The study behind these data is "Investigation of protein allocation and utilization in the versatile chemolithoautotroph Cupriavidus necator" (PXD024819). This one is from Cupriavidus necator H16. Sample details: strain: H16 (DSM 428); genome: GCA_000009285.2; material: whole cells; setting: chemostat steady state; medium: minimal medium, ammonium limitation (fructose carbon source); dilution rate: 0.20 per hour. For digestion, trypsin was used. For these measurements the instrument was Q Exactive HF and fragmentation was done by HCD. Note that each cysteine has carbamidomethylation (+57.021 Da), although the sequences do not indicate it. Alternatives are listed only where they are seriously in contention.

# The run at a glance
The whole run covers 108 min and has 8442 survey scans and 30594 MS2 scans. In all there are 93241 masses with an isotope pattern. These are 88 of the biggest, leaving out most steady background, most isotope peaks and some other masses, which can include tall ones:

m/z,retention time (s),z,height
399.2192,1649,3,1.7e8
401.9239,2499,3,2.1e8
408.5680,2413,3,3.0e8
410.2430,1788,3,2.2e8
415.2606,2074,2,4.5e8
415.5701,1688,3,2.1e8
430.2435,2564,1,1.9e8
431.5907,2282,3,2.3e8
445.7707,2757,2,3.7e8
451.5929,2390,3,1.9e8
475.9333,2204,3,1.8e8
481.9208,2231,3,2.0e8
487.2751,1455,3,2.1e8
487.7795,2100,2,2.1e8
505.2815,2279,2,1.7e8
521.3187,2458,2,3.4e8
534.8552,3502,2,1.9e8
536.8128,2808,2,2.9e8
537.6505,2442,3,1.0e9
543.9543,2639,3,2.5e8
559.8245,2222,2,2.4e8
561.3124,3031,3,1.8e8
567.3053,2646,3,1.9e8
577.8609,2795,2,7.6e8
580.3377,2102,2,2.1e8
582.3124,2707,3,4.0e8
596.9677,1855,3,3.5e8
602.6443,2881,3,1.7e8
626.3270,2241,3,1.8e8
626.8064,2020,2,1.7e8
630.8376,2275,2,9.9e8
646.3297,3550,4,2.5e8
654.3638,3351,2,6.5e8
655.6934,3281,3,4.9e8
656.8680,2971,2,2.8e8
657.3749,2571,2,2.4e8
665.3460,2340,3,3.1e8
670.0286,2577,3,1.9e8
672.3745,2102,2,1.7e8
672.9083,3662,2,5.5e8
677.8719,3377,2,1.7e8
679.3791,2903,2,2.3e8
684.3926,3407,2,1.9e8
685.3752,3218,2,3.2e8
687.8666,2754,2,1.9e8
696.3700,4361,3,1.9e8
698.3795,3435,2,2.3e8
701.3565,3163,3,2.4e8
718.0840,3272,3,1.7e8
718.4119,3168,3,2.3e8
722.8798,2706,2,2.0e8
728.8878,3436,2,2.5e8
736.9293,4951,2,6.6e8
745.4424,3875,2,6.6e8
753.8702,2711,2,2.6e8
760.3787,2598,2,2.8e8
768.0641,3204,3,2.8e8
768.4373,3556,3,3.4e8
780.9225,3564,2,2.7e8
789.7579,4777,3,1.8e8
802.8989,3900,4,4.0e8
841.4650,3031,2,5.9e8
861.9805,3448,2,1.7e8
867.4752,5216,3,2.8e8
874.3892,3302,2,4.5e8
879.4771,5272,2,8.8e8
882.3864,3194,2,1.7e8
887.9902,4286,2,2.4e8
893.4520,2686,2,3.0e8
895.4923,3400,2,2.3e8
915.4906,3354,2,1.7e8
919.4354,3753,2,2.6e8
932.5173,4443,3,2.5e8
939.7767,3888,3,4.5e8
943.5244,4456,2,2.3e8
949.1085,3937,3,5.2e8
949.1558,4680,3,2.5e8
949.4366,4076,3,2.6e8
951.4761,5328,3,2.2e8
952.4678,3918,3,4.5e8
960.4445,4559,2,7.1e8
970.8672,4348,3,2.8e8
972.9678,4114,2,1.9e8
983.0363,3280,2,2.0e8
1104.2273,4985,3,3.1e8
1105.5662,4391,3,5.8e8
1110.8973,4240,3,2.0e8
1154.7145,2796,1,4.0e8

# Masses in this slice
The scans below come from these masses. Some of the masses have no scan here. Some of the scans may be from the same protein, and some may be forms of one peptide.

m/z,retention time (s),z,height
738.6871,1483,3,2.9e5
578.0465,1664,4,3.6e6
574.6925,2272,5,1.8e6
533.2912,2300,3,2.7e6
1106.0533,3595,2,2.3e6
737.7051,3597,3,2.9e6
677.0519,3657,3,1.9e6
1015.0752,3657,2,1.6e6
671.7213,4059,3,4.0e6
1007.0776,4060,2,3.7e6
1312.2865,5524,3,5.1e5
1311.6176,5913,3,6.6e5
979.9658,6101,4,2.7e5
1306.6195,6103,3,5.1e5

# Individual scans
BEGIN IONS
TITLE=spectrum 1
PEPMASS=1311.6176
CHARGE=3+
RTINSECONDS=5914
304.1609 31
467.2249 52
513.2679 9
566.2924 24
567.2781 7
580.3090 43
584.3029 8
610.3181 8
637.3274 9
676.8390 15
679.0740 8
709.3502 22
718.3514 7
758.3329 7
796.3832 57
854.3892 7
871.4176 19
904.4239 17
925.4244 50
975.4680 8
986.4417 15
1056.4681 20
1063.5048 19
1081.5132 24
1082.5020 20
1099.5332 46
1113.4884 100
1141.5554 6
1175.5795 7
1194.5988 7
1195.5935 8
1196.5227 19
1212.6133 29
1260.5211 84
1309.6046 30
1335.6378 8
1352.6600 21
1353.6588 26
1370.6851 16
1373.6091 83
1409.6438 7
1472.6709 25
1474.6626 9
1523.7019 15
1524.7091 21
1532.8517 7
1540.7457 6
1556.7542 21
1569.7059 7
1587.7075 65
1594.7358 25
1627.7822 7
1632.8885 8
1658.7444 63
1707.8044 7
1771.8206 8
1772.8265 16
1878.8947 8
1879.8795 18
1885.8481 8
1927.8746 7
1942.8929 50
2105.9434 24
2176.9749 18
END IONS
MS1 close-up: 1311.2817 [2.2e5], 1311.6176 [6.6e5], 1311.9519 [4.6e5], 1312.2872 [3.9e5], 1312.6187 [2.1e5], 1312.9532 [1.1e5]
Fragment ions: y2 304.16, y3 467.22, y4 580.31, y5 709.35, y6 796.38, y7 925.42, y8 1056.47, y9 1113.49, y10 1260.52, y11 1373.61, y12 1472.67, y13 1587.71, y14 1658.74, y15 1771.82, y16 1885.85, y17 1942.89, y18 2105.94, y19 2176.97, b5 513.27, b6 584.30, b9 871.42, b10 986.44, b11 1099.53, b12 1212.61, b14 1370.69, b15 1556.75, b16 1627.78, y10-CH4SO 1196.52, y11-CH4SO 1309.60, y13-CH4SO 1523.70, y13-H2O 1569.71, y14-CH4SO 1594.74, y17-CH4SO 1878.89, b6-H2O 566.29, b6-NH3 567.28, b7-H2O 637.33, b9-NH3 854.39, b11-H2O 1081.51, b11-NH3 1082.50, b12-H2O 1194.60, b12-NH3 1195.59, b14-H2O 1352.66, b14-NH3 1353.66, y13-CH4SO iso1 1524.71, y15 iso1 1772.83
Peptide: EVLGNAATDDIISAWAQAYGNLADVLM(ox)GMESELYER isolated at M+1
Probability correct: 0.99
Source protein: Flavohemoprotein (hmp, P39662)

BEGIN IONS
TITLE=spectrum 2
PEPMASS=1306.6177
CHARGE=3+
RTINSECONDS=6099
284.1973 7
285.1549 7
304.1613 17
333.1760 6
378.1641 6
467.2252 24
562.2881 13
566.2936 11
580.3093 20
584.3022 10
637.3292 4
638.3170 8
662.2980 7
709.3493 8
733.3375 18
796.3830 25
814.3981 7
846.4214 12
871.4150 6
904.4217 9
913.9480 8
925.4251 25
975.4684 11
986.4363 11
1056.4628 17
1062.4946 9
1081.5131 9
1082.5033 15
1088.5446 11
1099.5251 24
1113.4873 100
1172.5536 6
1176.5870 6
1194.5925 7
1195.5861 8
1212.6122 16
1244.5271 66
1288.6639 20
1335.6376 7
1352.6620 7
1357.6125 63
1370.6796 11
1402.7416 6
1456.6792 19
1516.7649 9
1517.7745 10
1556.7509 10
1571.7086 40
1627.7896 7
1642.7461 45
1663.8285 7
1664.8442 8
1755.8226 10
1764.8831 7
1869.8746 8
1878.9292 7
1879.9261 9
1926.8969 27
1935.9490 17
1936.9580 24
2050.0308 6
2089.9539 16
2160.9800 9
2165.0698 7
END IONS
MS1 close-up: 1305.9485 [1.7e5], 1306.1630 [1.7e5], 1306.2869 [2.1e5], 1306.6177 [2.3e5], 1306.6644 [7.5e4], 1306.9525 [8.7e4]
Fragment ions: y2 304.16, y3 467.23, y4 580.31, y5 709.35, y6 796.38, y7 925.43, y8 1056.46, y9 1113.49, y10 1244.53, y11 1357.61, y12 1456.68, y13 1571.71, y14 1642.75, y16 1869.87, y17 1926.90, y18 2089.95, b6 584.30, b9 871.42, b10 986.44, b11 1099.53, b12 1212.61, b14 1370.68, b15 1556.75, b16 1627.79, b6-H2O 566.29, b7-H2O 637.33, b7-NH3 638.32, b11-H2O 1081.51, b11-NH3 1082.50, b12-H2O 1194.59, b12-NH3 1195.59, b14-H2O 1352.66, int. LGN 285.15
Peptide: EVLGNAATDDIISAWAQAYGNLADVLMGMESELYER isolated at M+2
Probability correct: 0.99
Source protein: Flavohemoprotein (hmp, P39662)

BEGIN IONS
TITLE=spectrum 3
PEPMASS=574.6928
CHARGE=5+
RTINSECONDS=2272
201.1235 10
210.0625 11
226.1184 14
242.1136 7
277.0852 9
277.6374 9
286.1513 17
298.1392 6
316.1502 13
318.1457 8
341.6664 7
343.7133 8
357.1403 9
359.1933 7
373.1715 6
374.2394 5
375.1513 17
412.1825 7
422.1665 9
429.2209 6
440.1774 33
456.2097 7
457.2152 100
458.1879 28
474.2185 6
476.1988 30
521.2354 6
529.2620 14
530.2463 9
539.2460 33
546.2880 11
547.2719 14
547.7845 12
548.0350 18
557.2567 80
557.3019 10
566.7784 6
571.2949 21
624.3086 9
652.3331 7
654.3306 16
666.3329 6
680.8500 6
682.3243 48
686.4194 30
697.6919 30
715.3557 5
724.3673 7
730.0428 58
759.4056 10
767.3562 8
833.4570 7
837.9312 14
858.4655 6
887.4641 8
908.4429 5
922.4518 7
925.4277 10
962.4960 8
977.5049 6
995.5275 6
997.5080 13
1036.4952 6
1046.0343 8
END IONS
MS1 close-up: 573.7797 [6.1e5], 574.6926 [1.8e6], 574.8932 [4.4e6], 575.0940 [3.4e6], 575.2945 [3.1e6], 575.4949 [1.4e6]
Fragment ions: y3 374.24, y5 546.29, y7 759.41, y8 858.47, y9 995.53, y11(2+) 624.31, y12(2+) 680.85, y15(2+) 837.93, y16(2+) 887.46, y18(2+) 997.51, y19(2+) 1046.03, y19(3+) 697.69, y20(3+) 730.04, b2 286.15, b5 457.22, b6(2+) 277.64, b7 682.32, b7(2+) 341.67, b26(3+) 908.44, y5-NH3 529.26, y10-NH3(2+) 547.27, a5 429.22, a7 654.33, int. PQ 226.12, int. PGY 318.15
Peptide: REGGGPQPPGYVSNLLHDHVNVGDQVK
Probability correct: 0.99
Source protein: Flavohemoprotein (hmp, P39662)

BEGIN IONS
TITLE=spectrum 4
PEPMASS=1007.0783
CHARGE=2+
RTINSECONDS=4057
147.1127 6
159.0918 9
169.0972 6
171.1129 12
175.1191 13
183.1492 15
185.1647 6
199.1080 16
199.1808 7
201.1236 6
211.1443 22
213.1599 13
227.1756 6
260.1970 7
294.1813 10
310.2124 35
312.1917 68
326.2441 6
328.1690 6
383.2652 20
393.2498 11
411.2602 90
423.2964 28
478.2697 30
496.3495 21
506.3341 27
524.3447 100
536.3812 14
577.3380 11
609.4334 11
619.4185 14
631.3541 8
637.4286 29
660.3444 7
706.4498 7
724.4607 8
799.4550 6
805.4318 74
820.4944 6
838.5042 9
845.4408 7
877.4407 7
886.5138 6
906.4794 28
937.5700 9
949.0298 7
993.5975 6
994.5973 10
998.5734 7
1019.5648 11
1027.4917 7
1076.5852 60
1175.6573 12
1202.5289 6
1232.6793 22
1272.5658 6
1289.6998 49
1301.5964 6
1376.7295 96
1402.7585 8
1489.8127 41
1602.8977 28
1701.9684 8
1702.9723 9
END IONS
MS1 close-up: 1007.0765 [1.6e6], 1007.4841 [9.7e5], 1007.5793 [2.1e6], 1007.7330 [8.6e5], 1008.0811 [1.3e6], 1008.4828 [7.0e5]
Fragment ions: y1 147.11, y2 260.20, y4 478.27, y5 577.34, y7 805.43, y8 906.48, y9 1019.56, y10 1076.59, y11 1175.66, y12 1232.68, y13 1289.70, y14 1376.73, y15 1489.81, y16 1602.90, y17 1701.97, b2 199.11, b3 312.19, b4 411.26, b5 524.34, b6 637.43, b7 724.46, b9 838.50, b10 937.57, b11 994.60, b3-H2O 294.18, b4-H2O 393.25, b5-H2O 506.33, b6-H2O 619.42, b7-H2O 706.45, b9-H2O 820.49, a2 171.11, a4 383.27, a5 496.35, a6 609.43, parent-NH3(2+) 998.57, int. PI-CO 183.15, int. IV-CO 185.16, int. LI-CO 199.18, int. IS 201.12, int. PI 211.14, int. IV 213.16, int. LI 227.18, int. PIV 310.21, int. IVL 326.24, int. PMV 328.17, int. PIVL 423.30, int. PIVLI 536.38, y17 iso1 1702.97
Peptide: TPIVLISGGVGLTPMVSMLK
Probability correct: 0.99
Source protein: Flavohemoprotein (hmp, P39662)

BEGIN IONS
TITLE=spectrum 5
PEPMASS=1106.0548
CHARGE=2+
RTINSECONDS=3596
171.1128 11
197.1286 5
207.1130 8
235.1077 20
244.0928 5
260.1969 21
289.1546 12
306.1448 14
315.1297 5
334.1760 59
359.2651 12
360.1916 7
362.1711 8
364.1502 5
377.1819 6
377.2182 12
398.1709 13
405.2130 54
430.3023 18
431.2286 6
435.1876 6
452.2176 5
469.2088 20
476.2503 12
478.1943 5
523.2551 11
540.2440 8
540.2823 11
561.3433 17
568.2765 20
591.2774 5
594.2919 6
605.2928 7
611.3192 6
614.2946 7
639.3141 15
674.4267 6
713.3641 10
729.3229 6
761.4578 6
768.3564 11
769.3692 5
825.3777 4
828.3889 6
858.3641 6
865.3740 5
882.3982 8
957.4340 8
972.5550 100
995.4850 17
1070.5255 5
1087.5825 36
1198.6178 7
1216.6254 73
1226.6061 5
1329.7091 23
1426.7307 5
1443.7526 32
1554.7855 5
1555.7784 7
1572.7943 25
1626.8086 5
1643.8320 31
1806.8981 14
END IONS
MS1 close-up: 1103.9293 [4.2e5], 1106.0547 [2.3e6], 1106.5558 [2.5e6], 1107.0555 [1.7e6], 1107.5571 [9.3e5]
Fragment ions: y2 260.20, y3 359.27, y4 430.30, y5 561.34, y6 674.43, y7 761.46, y9 972.56, y10 1087.58, y11 1216.63, y12 1329.71, y13 1443.75, y14 1572.79, y15 1643.83, y16 1806.90, y19(2+) 1070.53, b2 171.11, b3 334.18, b4 405.21, b5 568.28, b6 639.31, b7 768.36, b8 882.40, b9 995.49, y11-H2O 1198.62, y13-NH3 1426.73, y14-H2O 1554.79, y14-NH3 1555.78, y15-NH3 1626.81, b8-NH3 865.37, a4 377.22, a5 540.28, a6 611.32, int. YA-CO 207.11, int. YA 235.11, int. EN 244.09, int. AYA 306.14, int. AEN 315.13, int. YAE 364.15, int. YAY 398.17, int. AYAE 435.19, int. YAYA 469.21, int. YAEN 478.19, int. PNSLMA 614.29
Peptide: AVYAYAENIEDPNSLMAVLK
Probability correct: 0.99
Source protein: Flavohemoprotein (hmp, P39662)

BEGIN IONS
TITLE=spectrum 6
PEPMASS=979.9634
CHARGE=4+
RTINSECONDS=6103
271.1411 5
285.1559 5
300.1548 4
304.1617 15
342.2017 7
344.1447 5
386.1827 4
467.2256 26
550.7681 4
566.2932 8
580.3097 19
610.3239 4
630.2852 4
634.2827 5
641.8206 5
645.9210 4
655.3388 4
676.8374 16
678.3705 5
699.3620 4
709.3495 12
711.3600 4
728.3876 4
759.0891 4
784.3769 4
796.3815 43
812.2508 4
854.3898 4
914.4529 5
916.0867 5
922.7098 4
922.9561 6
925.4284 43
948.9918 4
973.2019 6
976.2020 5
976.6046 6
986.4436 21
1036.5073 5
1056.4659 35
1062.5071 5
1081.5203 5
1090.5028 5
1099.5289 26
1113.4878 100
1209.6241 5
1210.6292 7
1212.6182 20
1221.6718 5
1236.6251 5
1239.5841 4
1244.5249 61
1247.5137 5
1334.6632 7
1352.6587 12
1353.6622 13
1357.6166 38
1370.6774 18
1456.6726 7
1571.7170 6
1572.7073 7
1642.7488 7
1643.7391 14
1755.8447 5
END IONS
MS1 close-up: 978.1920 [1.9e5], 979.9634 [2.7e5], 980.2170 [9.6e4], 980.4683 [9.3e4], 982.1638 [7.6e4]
Fragment ions: y2 304.16, y3 467.23, y4 580.31, y5 709.35, y6 796.38, y7 925.43, y8 1056.47, y9 1113.49, y10 1244.52, y11 1357.62, y12 1456.67, y13 1571.72, y14 1642.75, b3 342.20, b7 655.34, b10 986.44, b11 1099.53, b12 1212.62, b14 1370.68, b17 1755.84, b6-H2O 566.29, b9-NH3 854.39, b11-H2O 1081.52, b14-H2O 1352.66, b14-NH3 1353.66, int. AQA 271.14, int. LGN 285.16, int. LAD 300.15, int. DDI 344.14, int. WAQ 386.18, y13 iso1 1572.71, y14 iso1 1643.74
Peptide: EVLGNAATDDIISAWAQAYGNLADVLMGMESELYER isolated at M+1
Probability correct: 0.80
Could also be: EVLGNAATDDIISAWAQAYGN(deam)LADVLMGMESELYER, probability 0.10; EVLGNAATDDIISAWAQ(deam)AYGNLADVLMGMESELYER, probability 0.05
Source protein: Flavohemoprotein (hmp, P39662)

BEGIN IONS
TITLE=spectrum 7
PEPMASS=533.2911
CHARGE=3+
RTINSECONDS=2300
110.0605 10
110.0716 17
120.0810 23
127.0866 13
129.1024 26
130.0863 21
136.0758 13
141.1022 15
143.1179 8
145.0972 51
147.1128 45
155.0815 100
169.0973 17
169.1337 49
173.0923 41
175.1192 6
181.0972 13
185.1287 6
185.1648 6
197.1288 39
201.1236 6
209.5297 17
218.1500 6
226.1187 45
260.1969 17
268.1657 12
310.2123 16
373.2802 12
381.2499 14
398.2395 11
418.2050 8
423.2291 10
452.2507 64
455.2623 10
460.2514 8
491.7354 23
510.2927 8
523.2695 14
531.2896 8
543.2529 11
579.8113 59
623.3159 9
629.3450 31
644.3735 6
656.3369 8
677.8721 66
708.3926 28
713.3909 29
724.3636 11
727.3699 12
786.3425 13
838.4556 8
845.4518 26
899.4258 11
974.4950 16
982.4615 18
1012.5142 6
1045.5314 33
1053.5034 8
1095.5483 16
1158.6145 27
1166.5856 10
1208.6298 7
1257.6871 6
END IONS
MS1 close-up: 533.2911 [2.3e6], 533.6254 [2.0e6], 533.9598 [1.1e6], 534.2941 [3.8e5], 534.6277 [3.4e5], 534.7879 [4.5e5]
Fragment ions: y1 147.11, y2 260.20, y3 373.28, y6 708.39, y7 845.45, y7(2+) 423.23, y8 974.50, y9 1045.53, y9(2+) 523.27, y10 1158.61, y10(2+) 579.81, y11 1257.69, y11(2+) 629.35, y12(2+) 677.87, y12(3+) 452.25, y13(2+) 713.39, b2 173.09, y1-H2O 129.10, y1-NH3 130.09, b2-H2O 155.08, b3-H2O 226.12, a2 145.10, int. AP-CO 141.10, int. AP 169.10, int. PV-CO 169.13, int. LA 185.13, int. PV 197.13, int. APV 268.17, int. PVL 310.21, int. APVL 381.25, int. PVLAE 510.29, imm. H 110.07, imm. Y 136.08
Peptide: ATAPVLAEHGYDIIK
Probability correct: 0.99
Source protein: Flavohemoprotein (hmp, P39662)
Further peaks fit a co-eluting peptide: REGAELAFTYVGER, charge 3, m/z 533.27; its peaks: y1 175.12, y4 460.25, b5 543.25, y5 623.32, b6 656.34, y6 724.36, b7 727.37

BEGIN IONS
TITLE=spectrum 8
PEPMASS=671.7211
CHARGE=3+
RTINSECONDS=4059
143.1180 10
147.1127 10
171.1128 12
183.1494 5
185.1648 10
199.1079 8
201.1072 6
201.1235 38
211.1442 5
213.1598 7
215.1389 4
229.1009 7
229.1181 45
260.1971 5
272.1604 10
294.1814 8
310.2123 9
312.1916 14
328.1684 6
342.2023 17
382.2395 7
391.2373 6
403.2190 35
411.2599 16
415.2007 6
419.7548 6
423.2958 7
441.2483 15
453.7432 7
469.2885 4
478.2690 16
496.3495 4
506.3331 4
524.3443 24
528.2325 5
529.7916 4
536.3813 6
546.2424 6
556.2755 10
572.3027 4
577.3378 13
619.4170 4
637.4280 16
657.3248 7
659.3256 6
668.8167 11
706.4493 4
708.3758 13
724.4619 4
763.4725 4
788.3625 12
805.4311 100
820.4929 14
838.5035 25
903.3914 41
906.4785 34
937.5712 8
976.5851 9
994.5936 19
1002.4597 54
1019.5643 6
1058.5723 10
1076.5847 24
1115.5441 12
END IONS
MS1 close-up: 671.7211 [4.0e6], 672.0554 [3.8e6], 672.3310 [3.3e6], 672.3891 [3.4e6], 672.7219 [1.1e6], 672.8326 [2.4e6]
The same neutral mass as scan 4, in a different charge state and at about the same time. The peaks in common include that scan's y1, y2, y4, y5, y7, y8, y9 and y10.
Fragment ions: y1 147.11, y2 260.20, y3 391.24, y4 478.27, y5 577.34, y6 708.38, y7 805.43, y7(2+) 403.22, y8 906.48, y8(2+) 453.74, y9 1019.56, y10 1076.58, b2 199.11, b3 312.19, b4 411.26, b5 524.34, b6 637.43, b7 724.46, b9 838.50, b10 937.57, b11 994.59, y10-H2O 1058.57, y10-H2O(2+) 529.79, b3-H2O 294.18, b5-H2O 506.33, b6-H2O 619.42, b7-H2O 706.45, b8-H2O 763.47, b9-H2O 820.49, b11-H2O 976.59, a2 171.11, a5 496.35, int. PI-CO 183.15, int. IV-CO 185.16, int. PM-CO 201.11, int. IS 201.12, int. PI 211.14, int. IV 213.16, int. LT 215.14, int. PM 229.10, int. GLT 272.16, int. PIV 310.21, int. PMV 328.17, int. PMVS 415.20, int. PIVL 423.30, int. PIVLI 536.38, int. PMVSM 546.24, int. PMVSML 659.33
Peptide: TPIVLISGGVGLTPMVSMLK
Probability correct: 0.99
Source protein: Flavohemoprotein (hmp, P39662)

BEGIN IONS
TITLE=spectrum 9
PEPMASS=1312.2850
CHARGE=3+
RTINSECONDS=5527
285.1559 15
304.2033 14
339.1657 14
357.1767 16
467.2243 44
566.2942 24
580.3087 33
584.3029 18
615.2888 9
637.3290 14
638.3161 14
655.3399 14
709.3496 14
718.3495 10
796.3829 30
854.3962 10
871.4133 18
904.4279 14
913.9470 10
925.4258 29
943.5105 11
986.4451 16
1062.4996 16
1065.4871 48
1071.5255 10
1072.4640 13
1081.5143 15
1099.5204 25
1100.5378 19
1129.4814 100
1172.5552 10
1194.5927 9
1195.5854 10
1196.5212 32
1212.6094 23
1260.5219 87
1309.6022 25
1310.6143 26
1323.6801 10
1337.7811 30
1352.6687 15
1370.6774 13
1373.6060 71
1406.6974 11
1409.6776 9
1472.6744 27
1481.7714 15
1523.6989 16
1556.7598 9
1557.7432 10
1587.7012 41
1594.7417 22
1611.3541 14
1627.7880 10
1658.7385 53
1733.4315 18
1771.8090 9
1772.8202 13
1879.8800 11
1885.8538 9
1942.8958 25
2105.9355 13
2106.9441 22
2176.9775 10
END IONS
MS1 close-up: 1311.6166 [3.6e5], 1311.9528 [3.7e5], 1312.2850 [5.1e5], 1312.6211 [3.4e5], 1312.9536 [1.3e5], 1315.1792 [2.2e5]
Fragment ions: y3 467.22, y4 580.31, y5 709.35, y6 796.38, y7 925.43, y8 1072.46, y9 1129.48, y10 1260.52, y11 1373.61, y12 1472.67, y13 1587.70, y14 1658.74, y15 1771.81, y16 1885.85, y17 1942.90, y18 2105.94, y19 2176.98, b6 584.30, b7 655.34, b9 871.41, b10 986.45, b11 1099.52, b12 1212.61, b14 1370.68, b15 1556.76, b16 1627.79, y9-CH4SO 1065.49, y10-CH4SO 1196.52, y11-CH4SO 1309.60, y13-CH4SO 1523.70, y14-CH4SO 1594.74, b6-H2O 566.29, b7-H2O 637.33, b7-NH3 638.32, b9-NH3 854.40, b11-H2O 1081.51, b12-H2O 1194.59, b12-NH3 1195.59, b14-H2O 1352.67, a11 1071.53, int. LGN 285.16, y11-CH4SO iso1 1310.61, y15 iso1 1772.82, y18 iso1 2106.94
Peptide: EVLGNAATDDIISAWAQAYGNLADVLMGM(ox)ESELYER isolated at M+3
Probability correct: 0.99
Source protein: Flavohemoprotein (hmp, P39662)

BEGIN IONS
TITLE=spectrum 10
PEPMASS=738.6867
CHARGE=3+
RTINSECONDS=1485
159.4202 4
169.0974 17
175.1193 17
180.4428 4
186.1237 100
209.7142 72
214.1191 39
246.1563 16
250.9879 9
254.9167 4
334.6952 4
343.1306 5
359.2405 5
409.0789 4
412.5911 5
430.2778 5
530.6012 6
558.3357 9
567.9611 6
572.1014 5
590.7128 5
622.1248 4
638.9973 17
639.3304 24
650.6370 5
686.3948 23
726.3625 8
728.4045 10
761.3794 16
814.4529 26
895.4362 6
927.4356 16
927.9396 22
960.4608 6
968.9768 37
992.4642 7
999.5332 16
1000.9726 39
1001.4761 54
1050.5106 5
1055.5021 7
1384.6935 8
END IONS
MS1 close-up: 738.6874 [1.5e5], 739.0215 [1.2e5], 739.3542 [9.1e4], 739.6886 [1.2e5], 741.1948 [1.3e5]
Fragment ions: y1 175.12, y2 246.16, y3 359.24, y4 430.28, y5 558.34, y6 686.39, y7 814.45, y9 999.53, y12 1384.69, y13(2+) 761.38, y16(2+) 927.44, y17(2+) 1000.97, y18(2+) 1050.51, b2 214.12, y16-CH4SO(2+) 895.44, y17-CH4SO(2+) 968.98, y17-NH3(2+) 992.46, a2 186.12, y16(2+) iso1 927.94, y17(2+) iso1 1001.48
Peptide: NVFNM(ox)AHQEQGQQQQALAR
Probability correct: 0.99
Source protein: Flavohemoprotein (hmp, P39662)

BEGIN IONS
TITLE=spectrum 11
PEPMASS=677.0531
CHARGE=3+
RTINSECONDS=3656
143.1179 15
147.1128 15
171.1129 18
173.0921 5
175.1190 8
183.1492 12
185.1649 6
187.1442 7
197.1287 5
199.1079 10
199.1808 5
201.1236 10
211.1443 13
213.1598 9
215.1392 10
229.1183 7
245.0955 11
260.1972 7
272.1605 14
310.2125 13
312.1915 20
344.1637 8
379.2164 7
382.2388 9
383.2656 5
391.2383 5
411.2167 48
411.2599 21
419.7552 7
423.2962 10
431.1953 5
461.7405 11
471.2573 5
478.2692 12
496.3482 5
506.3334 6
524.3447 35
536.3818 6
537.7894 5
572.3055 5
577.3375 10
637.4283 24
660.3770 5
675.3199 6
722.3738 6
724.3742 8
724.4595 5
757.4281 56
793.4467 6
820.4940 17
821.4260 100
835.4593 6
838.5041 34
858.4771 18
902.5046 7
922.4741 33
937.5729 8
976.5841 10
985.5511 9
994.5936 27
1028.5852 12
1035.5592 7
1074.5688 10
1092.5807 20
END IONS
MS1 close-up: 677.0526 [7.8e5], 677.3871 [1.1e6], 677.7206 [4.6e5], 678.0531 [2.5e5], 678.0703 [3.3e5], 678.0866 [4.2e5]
Relative to scan 4, this peptide measures about 16.00 Da heavier. Recurring here: scan 4's b7, b9, b10, b11, y1, y2, y4 and y5. Shifted by that mass: that scan's y7 to 821.43, y8 to 922.47, y9 to 1035.56, y10 to 1092.58.
Fragment ions: y1 147.11, y2 260.20, y3 391.24, y4 478.27, y5 577.34, y6 724.37, y7 821.43, y7(2+) 411.22, y8 922.47, y8(2+) 461.74, y9 1035.56, y10 1092.58, b2 199.11, b3 312.19, b4 411.26, b5 524.34, b6 637.43, b7 724.46, b9 838.50, b10 937.57, b11 994.59, y6-CH4SO 660.38, y7-CH4SO 757.43, y7-CH4SO(2+) 379.22, y8-CH4SO 858.48, y10-CH4SO 1028.59, y10-H2O 1074.57, y10-H2O(2+) 537.79, b5-H2O 506.33, b9-H2O 820.49, b11-H2O 976.58, a2 171.11, a4 383.27, a5 496.35, int. PI-CO 183.15, int. IV-CO 185.16, int. LT-CO 187.14, int. LT-H2O 197.13, int. IS 201.12, int. PI 211.14, int. IV 213.16, int. LT 215.14, int. PM(ox) 245.10, int. GLT 272.16, int. PIV 310.21, int. PM(ox)V 344.16, int. PIVL 423.30, int. PM(ox)VS 431.20, int. PIVLI 536.38, int. PM(ox)VSML 675.32
Peptide: TPIVLISGGVGLTPM(ox)VSMLK
Probability correct: 0.99
Source protein: Flavohemoprotein (hmp, P39662)

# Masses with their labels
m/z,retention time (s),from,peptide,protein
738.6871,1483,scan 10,NVFNM(ox)AHQEQGQQQQALAR,hmp
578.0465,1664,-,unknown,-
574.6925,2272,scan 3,REGGGPQPPGYVSNLLHDHVNVGDQVK,hmp
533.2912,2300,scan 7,ATAPVLAEHGYDIIK,hmp
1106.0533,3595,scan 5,AVYAYAENIEDPNSLMAVLK,hmp
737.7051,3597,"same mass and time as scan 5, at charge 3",AVYAYAENIEDPNSLMAVLK,hmp
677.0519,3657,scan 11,TPIVLISGGVGLTPM(ox)VSMLK,hmp
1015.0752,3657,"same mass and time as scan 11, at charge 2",TPIVLISGGVGLTPM(ox)VSMLK,hmp
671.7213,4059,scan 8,TPIVLISGGVGLTPMVSMLK,hmp
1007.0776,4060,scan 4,TPIVLISGGVGLTPMVSMLK,hmp
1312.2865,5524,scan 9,EVLGNAATDDIISAWAQAYGNLADVLMGM(ox)ESELYER isolated at M+3,hmp
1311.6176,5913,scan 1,EVLGNAATDDIISAWAQAYGNLADVLM(ox)GMESELYER isolated at M+1,hmp
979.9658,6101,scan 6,EVLGNAATDDIISAWAQAYGNLADVLMGMESELYER isolated at M+1 (uncertain),hmp
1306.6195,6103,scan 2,EVLGNAATDDIISAWAQAYGNLADVLMGMESELYER isolated at M+2,hmp

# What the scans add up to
- Scans 1, 2, 3, 4, 5, 6, 7, 8, 9, 10 and 11: 6 peptides of Flavohemoprotein (hmp, P39662). These scans cover residues 12-26, 41-79, 108-143, 225-251 and 267-286 of its 403 residues.